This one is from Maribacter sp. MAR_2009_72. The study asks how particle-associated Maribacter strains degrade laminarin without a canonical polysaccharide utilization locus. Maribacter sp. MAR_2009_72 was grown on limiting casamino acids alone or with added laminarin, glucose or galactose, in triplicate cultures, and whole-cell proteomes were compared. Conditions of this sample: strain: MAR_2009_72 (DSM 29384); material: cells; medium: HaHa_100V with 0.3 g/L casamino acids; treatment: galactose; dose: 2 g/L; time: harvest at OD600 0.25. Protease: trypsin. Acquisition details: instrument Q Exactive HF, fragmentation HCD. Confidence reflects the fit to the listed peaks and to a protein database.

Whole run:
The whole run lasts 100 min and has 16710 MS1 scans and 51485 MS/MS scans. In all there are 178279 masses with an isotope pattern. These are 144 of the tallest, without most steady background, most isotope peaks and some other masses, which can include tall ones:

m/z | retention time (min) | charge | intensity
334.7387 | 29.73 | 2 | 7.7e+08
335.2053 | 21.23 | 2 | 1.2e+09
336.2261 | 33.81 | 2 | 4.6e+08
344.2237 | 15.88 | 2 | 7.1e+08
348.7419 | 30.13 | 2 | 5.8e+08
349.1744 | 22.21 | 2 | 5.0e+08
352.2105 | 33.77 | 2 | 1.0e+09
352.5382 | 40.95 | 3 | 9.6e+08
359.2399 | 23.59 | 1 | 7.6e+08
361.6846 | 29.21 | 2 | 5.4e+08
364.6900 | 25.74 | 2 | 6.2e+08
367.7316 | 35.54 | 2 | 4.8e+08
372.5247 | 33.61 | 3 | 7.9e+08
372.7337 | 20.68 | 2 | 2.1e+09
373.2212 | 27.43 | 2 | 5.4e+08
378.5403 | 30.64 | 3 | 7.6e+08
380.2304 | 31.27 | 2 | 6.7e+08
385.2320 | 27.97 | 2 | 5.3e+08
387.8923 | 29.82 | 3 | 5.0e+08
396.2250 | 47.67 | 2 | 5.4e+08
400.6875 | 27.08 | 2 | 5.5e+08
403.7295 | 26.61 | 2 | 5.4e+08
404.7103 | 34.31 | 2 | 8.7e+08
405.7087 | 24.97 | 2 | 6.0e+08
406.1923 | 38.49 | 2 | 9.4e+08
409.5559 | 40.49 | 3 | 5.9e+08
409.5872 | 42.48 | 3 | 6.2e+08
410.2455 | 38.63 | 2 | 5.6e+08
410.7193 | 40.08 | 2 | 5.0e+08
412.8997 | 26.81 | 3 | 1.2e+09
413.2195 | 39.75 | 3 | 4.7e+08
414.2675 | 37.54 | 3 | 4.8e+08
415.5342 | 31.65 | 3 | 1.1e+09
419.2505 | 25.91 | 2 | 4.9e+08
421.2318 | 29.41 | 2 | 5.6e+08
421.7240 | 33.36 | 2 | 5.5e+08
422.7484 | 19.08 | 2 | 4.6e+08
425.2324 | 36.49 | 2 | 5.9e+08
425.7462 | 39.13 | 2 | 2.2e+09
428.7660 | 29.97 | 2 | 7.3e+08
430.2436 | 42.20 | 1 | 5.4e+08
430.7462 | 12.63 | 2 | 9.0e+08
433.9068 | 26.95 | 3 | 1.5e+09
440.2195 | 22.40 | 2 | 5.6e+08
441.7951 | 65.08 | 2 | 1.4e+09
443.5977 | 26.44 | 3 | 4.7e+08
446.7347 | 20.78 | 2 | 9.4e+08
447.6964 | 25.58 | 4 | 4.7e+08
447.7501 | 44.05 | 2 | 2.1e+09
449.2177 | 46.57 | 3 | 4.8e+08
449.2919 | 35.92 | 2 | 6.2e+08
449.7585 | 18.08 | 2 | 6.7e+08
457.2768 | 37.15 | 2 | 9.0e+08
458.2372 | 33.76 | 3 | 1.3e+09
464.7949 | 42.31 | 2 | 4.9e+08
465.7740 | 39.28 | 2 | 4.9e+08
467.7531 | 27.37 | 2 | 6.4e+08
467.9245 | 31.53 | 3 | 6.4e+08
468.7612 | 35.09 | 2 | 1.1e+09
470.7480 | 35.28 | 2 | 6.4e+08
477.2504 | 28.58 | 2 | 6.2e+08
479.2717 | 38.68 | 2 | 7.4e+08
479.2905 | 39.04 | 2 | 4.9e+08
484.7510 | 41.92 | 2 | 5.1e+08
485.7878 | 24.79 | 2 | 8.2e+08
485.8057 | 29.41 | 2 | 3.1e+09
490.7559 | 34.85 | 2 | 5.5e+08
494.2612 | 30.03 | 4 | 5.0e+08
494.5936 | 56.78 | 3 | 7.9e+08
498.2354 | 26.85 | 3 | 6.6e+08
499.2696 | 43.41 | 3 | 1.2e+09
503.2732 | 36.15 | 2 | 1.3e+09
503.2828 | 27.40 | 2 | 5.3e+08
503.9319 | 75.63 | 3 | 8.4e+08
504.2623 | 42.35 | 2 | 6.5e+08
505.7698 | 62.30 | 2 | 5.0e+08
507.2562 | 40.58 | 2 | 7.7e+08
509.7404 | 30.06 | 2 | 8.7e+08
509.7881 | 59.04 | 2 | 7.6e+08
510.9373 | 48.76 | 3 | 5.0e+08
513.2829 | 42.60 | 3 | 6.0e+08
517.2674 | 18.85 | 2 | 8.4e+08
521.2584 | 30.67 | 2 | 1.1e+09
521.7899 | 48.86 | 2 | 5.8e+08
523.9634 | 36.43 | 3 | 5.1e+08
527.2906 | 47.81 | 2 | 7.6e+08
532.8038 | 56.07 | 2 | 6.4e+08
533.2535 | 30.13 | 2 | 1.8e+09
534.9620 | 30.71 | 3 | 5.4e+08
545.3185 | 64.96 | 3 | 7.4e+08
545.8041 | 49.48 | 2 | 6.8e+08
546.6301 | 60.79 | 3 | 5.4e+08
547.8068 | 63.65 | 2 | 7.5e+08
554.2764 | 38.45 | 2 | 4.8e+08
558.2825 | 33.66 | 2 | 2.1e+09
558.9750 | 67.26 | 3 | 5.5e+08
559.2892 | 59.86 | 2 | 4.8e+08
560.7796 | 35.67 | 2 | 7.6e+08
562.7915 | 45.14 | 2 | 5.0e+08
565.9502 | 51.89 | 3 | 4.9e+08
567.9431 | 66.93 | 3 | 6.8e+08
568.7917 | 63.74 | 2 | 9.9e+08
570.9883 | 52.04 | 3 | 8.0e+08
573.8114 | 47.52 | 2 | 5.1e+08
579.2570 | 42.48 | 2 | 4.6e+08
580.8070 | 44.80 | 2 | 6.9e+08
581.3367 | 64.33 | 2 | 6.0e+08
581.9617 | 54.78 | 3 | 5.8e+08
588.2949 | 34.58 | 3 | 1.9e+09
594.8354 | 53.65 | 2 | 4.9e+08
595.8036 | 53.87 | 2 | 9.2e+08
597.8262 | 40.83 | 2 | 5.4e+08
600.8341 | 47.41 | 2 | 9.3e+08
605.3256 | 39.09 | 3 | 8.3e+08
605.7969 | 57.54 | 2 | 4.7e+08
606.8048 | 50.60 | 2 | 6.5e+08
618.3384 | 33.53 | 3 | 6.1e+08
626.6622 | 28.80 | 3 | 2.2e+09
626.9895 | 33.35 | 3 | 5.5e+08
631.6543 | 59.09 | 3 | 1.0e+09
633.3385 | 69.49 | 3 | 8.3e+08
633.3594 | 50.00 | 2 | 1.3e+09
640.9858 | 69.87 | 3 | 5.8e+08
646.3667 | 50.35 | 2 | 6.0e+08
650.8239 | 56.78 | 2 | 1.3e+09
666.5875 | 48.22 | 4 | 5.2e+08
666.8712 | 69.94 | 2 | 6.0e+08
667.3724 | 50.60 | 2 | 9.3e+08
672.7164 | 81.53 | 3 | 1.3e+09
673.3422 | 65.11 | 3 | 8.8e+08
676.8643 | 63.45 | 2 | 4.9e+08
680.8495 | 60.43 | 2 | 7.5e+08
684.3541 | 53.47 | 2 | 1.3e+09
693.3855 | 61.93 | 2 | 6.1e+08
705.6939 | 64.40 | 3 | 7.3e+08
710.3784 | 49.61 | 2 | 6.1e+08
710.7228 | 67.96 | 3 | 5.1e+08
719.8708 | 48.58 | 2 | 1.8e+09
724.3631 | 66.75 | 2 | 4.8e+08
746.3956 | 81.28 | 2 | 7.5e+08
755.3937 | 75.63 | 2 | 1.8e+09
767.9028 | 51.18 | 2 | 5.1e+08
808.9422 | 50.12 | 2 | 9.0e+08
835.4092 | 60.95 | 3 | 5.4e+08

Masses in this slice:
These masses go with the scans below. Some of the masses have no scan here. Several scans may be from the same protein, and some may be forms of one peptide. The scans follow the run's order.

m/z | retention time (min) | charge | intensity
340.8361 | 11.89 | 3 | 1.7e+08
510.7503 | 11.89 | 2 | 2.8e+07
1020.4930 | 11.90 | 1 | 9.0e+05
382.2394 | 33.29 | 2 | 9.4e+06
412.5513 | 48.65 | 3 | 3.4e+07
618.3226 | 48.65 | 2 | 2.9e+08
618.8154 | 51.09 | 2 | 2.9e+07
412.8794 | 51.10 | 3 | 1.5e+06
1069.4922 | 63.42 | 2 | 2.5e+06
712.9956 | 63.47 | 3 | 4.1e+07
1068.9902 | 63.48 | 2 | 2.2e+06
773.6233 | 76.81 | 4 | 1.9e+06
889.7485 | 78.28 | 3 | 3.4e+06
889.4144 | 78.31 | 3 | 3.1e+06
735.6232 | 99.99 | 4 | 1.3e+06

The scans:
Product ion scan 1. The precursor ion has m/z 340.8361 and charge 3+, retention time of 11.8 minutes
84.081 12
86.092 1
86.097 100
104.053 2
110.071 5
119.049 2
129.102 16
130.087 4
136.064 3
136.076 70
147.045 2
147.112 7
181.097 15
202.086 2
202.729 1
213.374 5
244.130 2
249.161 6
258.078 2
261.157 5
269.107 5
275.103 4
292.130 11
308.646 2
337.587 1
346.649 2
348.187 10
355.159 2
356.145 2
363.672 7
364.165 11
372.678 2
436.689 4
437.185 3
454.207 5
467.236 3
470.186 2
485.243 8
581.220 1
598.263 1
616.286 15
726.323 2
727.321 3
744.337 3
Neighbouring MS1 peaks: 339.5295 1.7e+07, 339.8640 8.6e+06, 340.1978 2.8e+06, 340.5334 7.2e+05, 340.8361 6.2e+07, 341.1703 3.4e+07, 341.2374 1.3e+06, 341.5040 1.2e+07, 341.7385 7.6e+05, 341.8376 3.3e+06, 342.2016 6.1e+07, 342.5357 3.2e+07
Putative peptide: IYQMHSNK - very high, 99%
From: Elongation factor G (fusA, A0A1H4N8W1, Maribacter dokdonensis)
Interpreted peaks: {"immonium L/I": 86.097, "immonium Y": 136.076, "y1-H2O": 129.102, "y5": 616.286, "immonium K-NH3": 84.081, "y6-NH3 2+": 364.165, "int YQ": 292.130, "y3": 348.187, "y4": 485.243, "y6-H2O 2+": 363.672, "y1": 147.112, "a2": 249.161, "y7 2+": 454.207, "immonium H": 110.071, "int MH": 269.107, "y2": 261.157, "y1-NH3": 130.087, "y4-H2O": 467.236, "y6": 744.337, "y6-NH3": 727.321, "y6 2+": 372.678, "y5 2+": 308.646, "immonium M": 104.053, "y2-NH3": 244.130, "y6-H2O": 726.323}

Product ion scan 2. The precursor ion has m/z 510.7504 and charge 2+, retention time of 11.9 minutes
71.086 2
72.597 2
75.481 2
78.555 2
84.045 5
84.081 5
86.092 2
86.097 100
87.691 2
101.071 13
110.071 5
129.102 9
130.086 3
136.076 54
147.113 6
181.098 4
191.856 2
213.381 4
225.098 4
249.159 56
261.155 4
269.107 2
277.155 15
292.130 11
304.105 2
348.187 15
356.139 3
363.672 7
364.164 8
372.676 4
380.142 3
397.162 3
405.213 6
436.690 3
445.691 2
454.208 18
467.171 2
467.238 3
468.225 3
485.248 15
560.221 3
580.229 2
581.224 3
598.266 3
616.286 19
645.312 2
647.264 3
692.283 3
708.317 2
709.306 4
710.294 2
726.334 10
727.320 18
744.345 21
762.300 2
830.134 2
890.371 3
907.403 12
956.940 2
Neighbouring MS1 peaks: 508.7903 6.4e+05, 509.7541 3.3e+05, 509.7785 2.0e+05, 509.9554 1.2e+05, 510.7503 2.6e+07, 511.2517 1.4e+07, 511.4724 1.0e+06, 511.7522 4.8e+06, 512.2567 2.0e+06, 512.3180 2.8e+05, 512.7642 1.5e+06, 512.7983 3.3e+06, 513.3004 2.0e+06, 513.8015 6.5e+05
Same neutral mass as scan 1, in a different charge state and at about the same time. Recurring here: scan 1's y1, y2, y3, y4, y5, y6, y6 2+ and y7 2+.
Putative peptide: IYQMHSNK - very high, 99%
From: Elongation factor G (fusA, A0A1H4N8W1, Maribacter dokdonensis)
Interpreted peaks: {"immonium L/I": 86.097, "a2": 249.159, "immonium Y": 136.076, "y6": 744.345, "y5": 616.286, "y6-NH3": 727.320, "y7 2+": 454.208, "b2": 277.155, "y4": 485.248, "y3": 348.187, "immonium Q": 101.071, "y7": 907.403, "int YQ": 292.130, "y6-H2O": 726.334, "y1-H2O": 129.102, "y6-NH3 2+": 364.164, "y6-H2O 2+": 363.672, "y1": 147.113, "b3": 405.213, "immonium Q-NH3": 84.045, "immonium H": 110.071, "immonium K-NH3": 84.081, "y6 2+": 372.676, "int HS": 225.098, "y2": 261.155, "int QMH": 397.162, "int MHS": 356.139, "y1-NH3": 130.086, "y4-H2O": 467.238, "y7-NH3 2+": 445.691, "int MH": 269.107}

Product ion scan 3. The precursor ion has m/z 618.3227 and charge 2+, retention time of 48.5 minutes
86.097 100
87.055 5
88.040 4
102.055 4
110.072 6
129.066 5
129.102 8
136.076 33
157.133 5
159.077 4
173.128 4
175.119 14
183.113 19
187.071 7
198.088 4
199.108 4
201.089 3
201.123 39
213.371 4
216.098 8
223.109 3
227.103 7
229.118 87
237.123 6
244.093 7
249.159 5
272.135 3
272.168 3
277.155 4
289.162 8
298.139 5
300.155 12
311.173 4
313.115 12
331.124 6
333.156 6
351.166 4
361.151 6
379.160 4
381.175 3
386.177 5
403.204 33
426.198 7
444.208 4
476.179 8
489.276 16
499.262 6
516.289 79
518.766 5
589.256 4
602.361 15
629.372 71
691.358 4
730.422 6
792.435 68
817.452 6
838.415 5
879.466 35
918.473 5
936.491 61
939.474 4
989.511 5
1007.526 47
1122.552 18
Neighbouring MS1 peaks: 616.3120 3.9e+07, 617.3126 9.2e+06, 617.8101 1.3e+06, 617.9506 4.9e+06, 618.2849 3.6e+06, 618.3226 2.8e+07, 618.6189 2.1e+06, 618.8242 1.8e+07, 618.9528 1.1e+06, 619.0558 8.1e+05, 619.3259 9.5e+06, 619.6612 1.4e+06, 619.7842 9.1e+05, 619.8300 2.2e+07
Putative peptide: LDAGSYILNNR - very high, 99%
From: Elongation factor G (fusA, A0A1H4N8W1, Maribacter dokdonensis)
Interpreted peaks: {"immonium L/I": 86.097, "b2": 229.118, "y4": 516.289, "y5": 629.372, "y6": 792.435, "y8": 936.491, "y9": 1007.526, "a2": 201.123, "y7": 879.466, "y3": 403.204, "immonium Y": 136.076, "y10": 1122.552, "y1": 175.119, "b3": 300.155, "int AGS": 216.098, "y2": 289.162, "int DA": 187.071, "int DAG": 244.093, "b5-H2O": 426.198, "int DAGS": 331.124, "y4-NH3": 499.262, "y3-NH3": 386.177, "int YI-CO": 249.159, "y8-H2O": 918.473, "immonium N": 87.055, "int AG": 129.066, "y9-H2O": 989.511, "b6-H2O": 589.256, "int DA-CO": 159.077, "int YI": 277.155, "int AGS-H2O": 198.088, "int AGSY": 379.160, "immonium D": 88.040, "b5": 444.208, "y2-NH3": 272.135}

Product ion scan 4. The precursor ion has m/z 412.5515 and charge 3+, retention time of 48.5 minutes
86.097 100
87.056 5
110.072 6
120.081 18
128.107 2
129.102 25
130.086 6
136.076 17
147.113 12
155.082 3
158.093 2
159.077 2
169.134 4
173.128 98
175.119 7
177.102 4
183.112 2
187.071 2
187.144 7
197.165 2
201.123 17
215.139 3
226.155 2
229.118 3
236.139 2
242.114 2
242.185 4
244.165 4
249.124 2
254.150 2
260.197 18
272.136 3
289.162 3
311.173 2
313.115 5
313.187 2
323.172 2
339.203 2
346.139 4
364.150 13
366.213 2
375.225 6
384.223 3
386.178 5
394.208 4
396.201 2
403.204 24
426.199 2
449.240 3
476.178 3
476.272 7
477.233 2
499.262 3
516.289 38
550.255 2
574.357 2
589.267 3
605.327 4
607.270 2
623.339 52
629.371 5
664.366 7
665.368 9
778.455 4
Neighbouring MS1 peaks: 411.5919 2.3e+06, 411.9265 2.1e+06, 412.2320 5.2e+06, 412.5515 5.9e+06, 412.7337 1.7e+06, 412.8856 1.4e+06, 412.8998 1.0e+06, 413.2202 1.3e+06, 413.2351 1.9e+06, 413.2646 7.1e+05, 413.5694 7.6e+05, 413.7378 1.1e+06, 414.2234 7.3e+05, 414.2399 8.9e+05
Same neutral mass as scan 3, in a different charge state and at about the same time. Shared peaks include that scan's b2, y1, y2, y3, y4 and y5.
Putative peptide: LDAGSYILNNR - very high, 99%
From: Elongation factor G (fusA, A0A1H4N8W1, Maribacter dokdonensis)
Interpreted peaks: {"immonium L/I": 86.097, "y4": 516.289, "y3": 403.204, "immonium Y": 136.076, "a2": 201.123, "y1": 175.119, "y5": 629.371, "immonium N": 87.056, "y3-NH3": 386.178, "b2": 229.118, "y2-NH3": 272.136, "y2": 289.162, "b6-H2O": 589.267, "y4-NH3": 499.262, "b5-H2O": 426.199, "b6": 607.270, "y1-NH3": 158.093}

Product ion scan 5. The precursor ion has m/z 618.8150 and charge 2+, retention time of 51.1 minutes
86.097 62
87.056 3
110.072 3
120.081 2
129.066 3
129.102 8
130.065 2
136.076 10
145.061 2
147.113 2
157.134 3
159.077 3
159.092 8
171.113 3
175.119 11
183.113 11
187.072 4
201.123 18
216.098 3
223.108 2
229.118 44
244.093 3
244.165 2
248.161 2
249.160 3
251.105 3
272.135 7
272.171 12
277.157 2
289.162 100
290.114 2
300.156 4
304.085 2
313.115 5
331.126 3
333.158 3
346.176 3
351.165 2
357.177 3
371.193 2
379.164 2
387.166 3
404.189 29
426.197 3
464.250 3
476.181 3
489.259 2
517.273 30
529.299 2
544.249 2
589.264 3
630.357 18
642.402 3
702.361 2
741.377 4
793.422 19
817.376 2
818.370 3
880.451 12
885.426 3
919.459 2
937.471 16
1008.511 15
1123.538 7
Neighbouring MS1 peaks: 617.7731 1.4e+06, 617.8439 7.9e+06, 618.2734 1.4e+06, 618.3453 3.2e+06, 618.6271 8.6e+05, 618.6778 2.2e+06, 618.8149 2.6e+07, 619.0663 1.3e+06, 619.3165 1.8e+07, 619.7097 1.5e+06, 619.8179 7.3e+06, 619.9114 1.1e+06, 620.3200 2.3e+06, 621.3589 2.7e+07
Relative to scan 4, this peptide measures about 0.98 Da heavier. The peaks in common include scan 4's b2, y1 and y2. Moved by the same mass: that scan's y3 to 404.189, y4 to 517.273, y5 to 630.357.
Putative peptide: LDAGSYILN(deam)NR - very high, 99%
From: Elongation factor G (fusA, A0A1H4N8W1, Maribacter dokdonensis)
Interpreted peaks: {"y2": 289.162, "immonium L/I": 86.097, "b2": 229.118, "y4": 517.273, "y3": 404.189, "y6": 793.422, "y5": 630.357, "a2": 201.123, "y8": 937.471, "y9": 1008.511, "y7": 880.451, "y1": 175.119, "immonium Y": 136.076, "y10": 1123.538, "y2-NH3": 272.135, "b3": 300.156, "int DA": 187.072, "b4": 357.177, "int DAGS": 331.126, "int AG": 129.066, "b6-H2O": 589.264, "int DAG": 244.093, "immonium N": 87.056, "int AGS": 216.098, "int YI-CO": 249.160, "int DA-CO": 159.077, "y3-NH3": 387.166, "int SY": 251.105, "b5-H2O": 426.197, "int SY-CO": 223.108, "int AGSY": 379.164, "int GS": 145.061, "y8-H2O": 919.459, "int YI": 277.157}

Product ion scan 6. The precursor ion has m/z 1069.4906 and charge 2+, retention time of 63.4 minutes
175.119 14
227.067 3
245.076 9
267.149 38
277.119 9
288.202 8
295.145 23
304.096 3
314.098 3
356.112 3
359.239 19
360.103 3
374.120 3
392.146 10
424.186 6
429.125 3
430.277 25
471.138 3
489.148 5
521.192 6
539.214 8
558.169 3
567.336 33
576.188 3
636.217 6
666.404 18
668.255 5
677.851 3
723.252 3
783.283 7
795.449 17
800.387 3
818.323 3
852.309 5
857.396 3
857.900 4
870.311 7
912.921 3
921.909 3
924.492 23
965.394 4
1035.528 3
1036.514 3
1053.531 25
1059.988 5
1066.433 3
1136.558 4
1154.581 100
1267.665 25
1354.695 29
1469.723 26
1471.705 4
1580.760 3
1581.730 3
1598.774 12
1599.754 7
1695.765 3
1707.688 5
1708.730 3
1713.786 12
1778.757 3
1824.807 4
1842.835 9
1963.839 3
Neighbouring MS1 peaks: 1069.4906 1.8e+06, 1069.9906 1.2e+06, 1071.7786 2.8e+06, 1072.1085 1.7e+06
Putative peptide: FFEDEDSITEEEVHAALR selected as M+1 - very high, 99%
From: Elongation factor G (fusA, A0A1H4N8W1, Maribacter dokdonensis)
Interpreted peaks: {"y10": 1154.581, "a2": 267.149, "y5": 567.336, "y12": 1354.695, "y13": 1469.723, "y9": 1053.531, "y11": 1267.665, "y4": 430.277, "y8": 924.492, "b2": 295.145, "y3": 359.239, "y6": 666.404, "y7": 795.449, "y1": 175.119, "y15": 1713.786, "y14": 1598.774, "int FED": 392.146, "int FE": 277.119, "y16": 1842.835, "int ED": 245.076, "b4": 539.214, "y2": 288.202, "b7": 870.311, "b6": 783.283, "b3": 424.186, "b7-H2O": 852.309, "int EDED": 489.148, "b14": 1707.688, "b5": 668.255, "p-H2O 2+": 1059.988, "b8-H2O": 965.394, "y15 2+ 13C": 857.900, "y9-H2O": 1035.528, "y15 2+": 857.396, "int EDE": 374.120, "y12 2+": 677.851, "int ED-H2O": 227.067, "y9-NH3": 1036.514, "int DED": 360.103, "y14-NH3": 1581.730, "y14-H2O": 1580.760, "y16-H2O 2+": 912.921, "b9-H2O": 1066.433}

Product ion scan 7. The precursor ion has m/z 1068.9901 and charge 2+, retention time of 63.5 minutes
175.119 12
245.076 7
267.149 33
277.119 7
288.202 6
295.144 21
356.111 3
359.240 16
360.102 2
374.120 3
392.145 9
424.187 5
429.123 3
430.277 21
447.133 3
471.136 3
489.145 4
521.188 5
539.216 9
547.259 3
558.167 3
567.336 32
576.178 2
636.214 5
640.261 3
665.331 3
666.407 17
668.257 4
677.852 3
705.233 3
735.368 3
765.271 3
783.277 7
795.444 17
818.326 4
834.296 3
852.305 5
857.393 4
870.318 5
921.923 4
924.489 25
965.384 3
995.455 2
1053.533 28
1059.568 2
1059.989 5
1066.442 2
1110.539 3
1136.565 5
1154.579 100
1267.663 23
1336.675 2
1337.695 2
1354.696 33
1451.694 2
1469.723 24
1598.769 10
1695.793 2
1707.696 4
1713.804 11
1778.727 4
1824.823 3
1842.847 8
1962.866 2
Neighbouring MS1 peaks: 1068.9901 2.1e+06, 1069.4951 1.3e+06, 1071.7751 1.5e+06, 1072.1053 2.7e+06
Putative peptide: FFEDEDSITEEEVHAALR - very high, 99%
From: Elongation factor G (fusA, A0A1H4N8W1, Maribacter dokdonensis)
Interpreted peaks: {"y10": 1154.579, "y12": 1354.696, "a2": 267.149, "y5": 567.336, "y9": 1053.533, "y8": 924.489, "y13": 1469.723, "y11": 1267.663, "b2": 295.144, "y4": 430.277, "y6": 666.407, "y7": 795.444, "y3": 359.240, "y1": 175.119, "y15": 1713.804, "y14": 1598.769, "b4": 539.216, "int FED": 392.145, "y16": 1842.847, "b6": 783.277, "int FE": 277.119, "int ED": 245.076, "y2": 288.202, "b3": 424.187, "p-H2O 2+": 1059.989, "y10-H2O": 1136.565, "int FEDE": 521.188, "b7-H2O": 852.305, "b7": 870.318, "b15": 1778.727, "b14": 1707.696, "y15 2+": 857.393, "y16 2+": 921.923, "b5": 668.257, "int EDED": 489.145, "y12 2+": 677.852, "int EDE": 374.120, "y16-H2O": 1824.823, "a5": 640.261, "b6-H2O": 765.271, "b8-H2O": 965.384, "int DEDS": 447.133, "y13 2+": 735.368, "int EDE-H2O": 356.111, "y15-H2O": 1695.793, "int DED": 360.102, "b17": 1962.866, "b9-H2O": 1066.442, "y12-H2O": 1336.675, "y17 2+": 995.455}

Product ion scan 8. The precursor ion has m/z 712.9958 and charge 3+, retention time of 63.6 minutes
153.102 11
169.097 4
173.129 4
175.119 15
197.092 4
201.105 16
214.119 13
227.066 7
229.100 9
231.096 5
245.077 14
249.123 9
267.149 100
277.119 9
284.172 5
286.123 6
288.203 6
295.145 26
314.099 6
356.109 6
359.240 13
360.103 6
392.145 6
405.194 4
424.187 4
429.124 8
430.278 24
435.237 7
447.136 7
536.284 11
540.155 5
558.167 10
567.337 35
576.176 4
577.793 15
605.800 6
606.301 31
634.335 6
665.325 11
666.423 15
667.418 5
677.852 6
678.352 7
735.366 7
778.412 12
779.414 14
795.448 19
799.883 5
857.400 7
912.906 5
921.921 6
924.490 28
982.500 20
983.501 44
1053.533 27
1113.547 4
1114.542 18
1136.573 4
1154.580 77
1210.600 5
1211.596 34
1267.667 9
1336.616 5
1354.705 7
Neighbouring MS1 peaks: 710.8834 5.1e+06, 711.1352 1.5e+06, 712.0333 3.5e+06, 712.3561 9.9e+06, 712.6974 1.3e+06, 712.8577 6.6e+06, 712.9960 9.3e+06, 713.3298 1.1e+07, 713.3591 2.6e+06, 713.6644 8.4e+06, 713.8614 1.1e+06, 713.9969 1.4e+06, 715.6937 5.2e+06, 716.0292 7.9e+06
The same neutral mass as scan 7, at another charge and at about the same time. Recurring here: scan 7's y9, y10, y11, y12, y12 2+, y13 2+, y15 2+ and y16 2+.
Putative peptide: FFEDEDSITEEEVHAALR - very high, 99%
From: Elongation factor G (fusA, A0A1H4N8W1, Maribacter dokdonensis)
Interpreted peaks: {"a2": 267.149, "y10": 1154.580, "y5": 567.337, "y8": 924.490, "y9": 1053.533, "b2": 295.145, "y4": 430.278, "y7": 795.448, "y10 2+": 577.793, "y1": 175.119, "int ED": 245.077, "y3": 359.240, "y11": 1267.667, "int FE-CO": 249.123, "int FE": 277.119, "int ED-H2O": 227.066, "y12": 1354.705, "int DEDS": 447.136, "y15 2+": 857.400, "y12 2+ 13C": 678.352, "y13 2+": 735.366, "int FED": 392.145, "y12 2+": 677.852, "y16 2+": 921.921, "y2": 288.203, "int DED": 360.103, "y11 2+": 634.335, "y14 2+": 799.883, "int TE": 231.096, "y5 2+": 284.172, "y10-H2O": 1136.573, "b3": 424.187}
Another precursor seems to contribute: VNPMGFLETPYR (2+), giving b2 214.119, y3 435.237, y4 536.284, y5 665.325, y6 778.412, y8 982.500, y9 1113.547, y10 1210.600

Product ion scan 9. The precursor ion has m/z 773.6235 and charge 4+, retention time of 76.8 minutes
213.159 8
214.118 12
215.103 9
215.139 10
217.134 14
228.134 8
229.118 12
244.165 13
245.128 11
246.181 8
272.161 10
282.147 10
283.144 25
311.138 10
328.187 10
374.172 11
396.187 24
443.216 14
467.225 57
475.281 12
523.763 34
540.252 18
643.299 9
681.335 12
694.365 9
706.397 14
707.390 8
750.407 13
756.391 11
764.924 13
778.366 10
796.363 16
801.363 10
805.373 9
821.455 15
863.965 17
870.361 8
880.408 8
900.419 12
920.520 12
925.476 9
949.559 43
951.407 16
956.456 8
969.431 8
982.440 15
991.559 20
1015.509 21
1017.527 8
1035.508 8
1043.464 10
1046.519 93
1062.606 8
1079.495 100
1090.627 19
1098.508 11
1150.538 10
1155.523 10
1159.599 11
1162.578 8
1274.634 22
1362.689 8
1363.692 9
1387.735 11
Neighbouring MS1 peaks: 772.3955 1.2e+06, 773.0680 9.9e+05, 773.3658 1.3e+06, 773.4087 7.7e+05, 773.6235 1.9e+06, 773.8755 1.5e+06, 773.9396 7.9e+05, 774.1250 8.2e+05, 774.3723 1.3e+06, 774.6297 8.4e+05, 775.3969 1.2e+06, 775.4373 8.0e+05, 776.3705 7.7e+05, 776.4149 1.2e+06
Putative peptide: AIVWHDDNFGSTFDVIDIPEDMKAEVK - high, 90%
From: Elongation factor G (fusA, A0A1H4N8W1, Maribacter dokdonensis)
Interpreted peaks: {"y9": 1046.519, "y9 2+": 523.763, "y11": 1274.634, "int DVID": 443.216, "b16-H2O 2+": 900.419, "y10": 1159.599, "b9": 1098.508, "y12": 1387.735, "b10": 1155.523, "int DVI": 328.187, "y12 2+": 694.365, "y16 2+": 925.476, "y2": 246.181}

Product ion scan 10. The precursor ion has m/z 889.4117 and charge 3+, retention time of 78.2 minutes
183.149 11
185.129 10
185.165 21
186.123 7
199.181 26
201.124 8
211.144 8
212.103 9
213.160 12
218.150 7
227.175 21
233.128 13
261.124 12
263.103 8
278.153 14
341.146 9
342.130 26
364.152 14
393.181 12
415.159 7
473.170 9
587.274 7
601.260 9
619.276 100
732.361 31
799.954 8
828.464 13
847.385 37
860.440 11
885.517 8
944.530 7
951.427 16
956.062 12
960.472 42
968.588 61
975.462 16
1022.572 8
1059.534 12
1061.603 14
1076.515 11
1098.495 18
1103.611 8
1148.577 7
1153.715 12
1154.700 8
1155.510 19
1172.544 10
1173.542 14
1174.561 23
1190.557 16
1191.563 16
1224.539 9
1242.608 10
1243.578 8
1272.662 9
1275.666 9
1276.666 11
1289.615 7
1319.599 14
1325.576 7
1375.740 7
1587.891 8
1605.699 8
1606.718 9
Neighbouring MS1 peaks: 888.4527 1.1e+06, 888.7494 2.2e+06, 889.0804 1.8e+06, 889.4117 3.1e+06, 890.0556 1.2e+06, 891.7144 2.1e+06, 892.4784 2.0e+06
Putative peptide: AIVWHDDNFGSTFDVIDIPEDMK selected as M+2 - very high, 99%
From: Elongation factor G (fusA, A0A1H4N8W1, Maribacter dokdonensis)
Interpreted peaks: {"y5": 619.276, "y8": 960.472, "y7": 847.385, "y6": 732.361, "int PED": 342.130, "y10": 1174.561, "int IV-CO": 185.165, "b10": 1155.510, "b9": 1098.495, "b8": 951.427, "y2": 278.153, "int TFD": 364.152, "y2-NH3": 261.124, "y3": 393.181, "int IV": 213.160, "y9": 1059.534, "int IP-CO": 183.149, "b2": 185.129, "b11-H2O": 1224.539, "int PEDM": 473.170, "y5-H2O": 601.260, "int IP": 211.144, "b14": 1605.699, "int FD": 263.103, "b12-H2O": 1325.576}

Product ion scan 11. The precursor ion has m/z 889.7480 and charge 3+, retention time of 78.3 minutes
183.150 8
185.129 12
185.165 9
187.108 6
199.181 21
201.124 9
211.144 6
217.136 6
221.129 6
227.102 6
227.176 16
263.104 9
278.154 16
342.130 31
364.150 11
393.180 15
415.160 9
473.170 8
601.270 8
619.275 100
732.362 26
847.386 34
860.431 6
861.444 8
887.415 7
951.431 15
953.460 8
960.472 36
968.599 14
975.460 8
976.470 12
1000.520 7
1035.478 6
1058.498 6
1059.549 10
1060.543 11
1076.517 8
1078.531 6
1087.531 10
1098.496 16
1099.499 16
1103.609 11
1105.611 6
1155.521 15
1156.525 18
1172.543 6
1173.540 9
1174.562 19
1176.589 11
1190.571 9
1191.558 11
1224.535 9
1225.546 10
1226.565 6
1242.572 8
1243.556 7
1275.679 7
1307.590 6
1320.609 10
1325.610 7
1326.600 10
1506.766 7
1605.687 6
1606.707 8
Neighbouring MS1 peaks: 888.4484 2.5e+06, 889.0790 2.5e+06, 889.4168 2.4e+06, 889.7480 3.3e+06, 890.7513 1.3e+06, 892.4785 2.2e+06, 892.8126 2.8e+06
Putative peptide: AIVWHDDNFGSTFDVIDIPEDMK selected as M+3 - very high, 99%
From: Elongation factor G (fusA, A0A1H4N8W1, Maribacter dokdonensis)
Interpreted peaks: {"y5": 619.275, "y8": 960.472, "y7": 847.386, "int PED": 342.130, "y6": 732.362, "y10": 1174.562, "b10 13C": 1156.525, "b9 13C": 1099.499, "b9": 1098.496, "y2": 278.154, "b8": 951.431, "b10": 1155.521, "y3": 393.180, "b2": 185.129, "y9 13C": 1060.543, "int TFD": 364.150, "b11-H2O 13C": 1225.546, "y9": 1059.549, "int FD": 263.104, "b11-H2O": 1224.535, "int IP-CO": 183.150, "int PEDM": 473.170, "y5-H2O": 601.270, "int PE": 227.102, "int IP": 211.144, "b14": 1605.687}

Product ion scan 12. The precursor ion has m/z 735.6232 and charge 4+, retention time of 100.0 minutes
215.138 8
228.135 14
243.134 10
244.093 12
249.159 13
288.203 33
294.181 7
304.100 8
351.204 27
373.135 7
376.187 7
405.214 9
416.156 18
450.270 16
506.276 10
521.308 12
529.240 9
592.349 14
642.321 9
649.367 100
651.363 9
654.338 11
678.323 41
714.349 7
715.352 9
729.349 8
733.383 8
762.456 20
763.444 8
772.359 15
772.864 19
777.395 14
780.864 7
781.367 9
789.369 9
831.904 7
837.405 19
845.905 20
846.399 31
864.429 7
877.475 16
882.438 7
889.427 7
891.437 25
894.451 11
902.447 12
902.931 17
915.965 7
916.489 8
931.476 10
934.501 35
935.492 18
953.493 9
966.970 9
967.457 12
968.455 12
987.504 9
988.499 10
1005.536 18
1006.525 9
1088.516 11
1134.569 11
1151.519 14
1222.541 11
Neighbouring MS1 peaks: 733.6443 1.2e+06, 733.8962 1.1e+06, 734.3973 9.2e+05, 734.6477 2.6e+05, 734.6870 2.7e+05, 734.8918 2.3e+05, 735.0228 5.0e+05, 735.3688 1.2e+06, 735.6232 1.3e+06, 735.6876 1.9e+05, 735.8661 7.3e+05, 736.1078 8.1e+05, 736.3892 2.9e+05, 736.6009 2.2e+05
Putative peptide: IYQMHSNKQNAIDFIEAGDIGAAVGFK selected as M+2 - high, 85% or IYQMHSNKQN(deam)AIDFIEAGDIGAAVGFK selected as M+1 - very low, 5%
The 1 Da shift has two readings: isotope or deamidation.
From: Elongation factor G (fusA, A0A1H4N8W1, Maribacter dokdonensis)
Interpreted peaks (best match): {"y7": 649.367, "y10": 934.501, "y3": 351.204, "b14 2+": 845.905, "y8": 762.456, "y11": 1005.536, "y9": 877.475, "y4": 450.270, "y6": 592.349, "int AVG": 228.135, "a2": 249.159, "b15 2+": 902.447, "y5": 521.308, "int AGD": 244.093, "y12": 1134.569, "b19 2+": 1088.516, "y11-NH3": 988.499, "int IE": 243.134, "b16 2+": 966.970, "b3": 405.214, "int IE-CO": 215.138, "y10-H2O": 916.489, "y2": 294.181, "int EAGD": 373.135, "int IDF": 376.187}

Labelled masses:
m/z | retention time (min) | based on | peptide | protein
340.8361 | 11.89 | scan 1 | IYQMHSNK | fusA
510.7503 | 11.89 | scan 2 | IYQMHSNK | fusA
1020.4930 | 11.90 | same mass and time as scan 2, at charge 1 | IYQMHSNK | fusA
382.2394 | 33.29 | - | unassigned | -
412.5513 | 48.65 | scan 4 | LDAGSYILNNR | fusA
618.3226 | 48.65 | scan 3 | LDAGSYILNNR | fusA
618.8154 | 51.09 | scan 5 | LDAGSYILN(deam)NR | fusA
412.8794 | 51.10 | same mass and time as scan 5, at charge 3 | LDAGSYILN(deam)NR | fusA
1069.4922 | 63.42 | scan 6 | FFEDEDSITEEEVHAALR selected as M+1 | fusA
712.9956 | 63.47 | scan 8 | FFEDEDSITEEEVHAALR | fusA
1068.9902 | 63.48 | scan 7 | FFEDEDSITEEEVHAALR | fusA
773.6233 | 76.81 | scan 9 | AIVWHDDNFGSTFDVIDIPEDMKAEVK | fusA
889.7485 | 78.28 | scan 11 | AIVWHDDNFGSTFDVIDIPEDMK selected as M+3 | fusA
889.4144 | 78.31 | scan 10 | AIVWHDDNFGSTFDVIDIPEDMK selected as M+2 | fusA
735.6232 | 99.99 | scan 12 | IYQMHSNKQNAIDFIEAGDIGAAVGFK selected as M+2 | fusA

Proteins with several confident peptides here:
- Scans 1, 2, 3, 4, 5, 6, 7, 8, 9, 10, 11 and 12: 6 peptides of Elongation factor G (fusA, A0A1H4N8W1, Maribacter dokdonensis). These scans cover residues 194-220, 241-258, 347-357 and 367-393 of its 710 residues.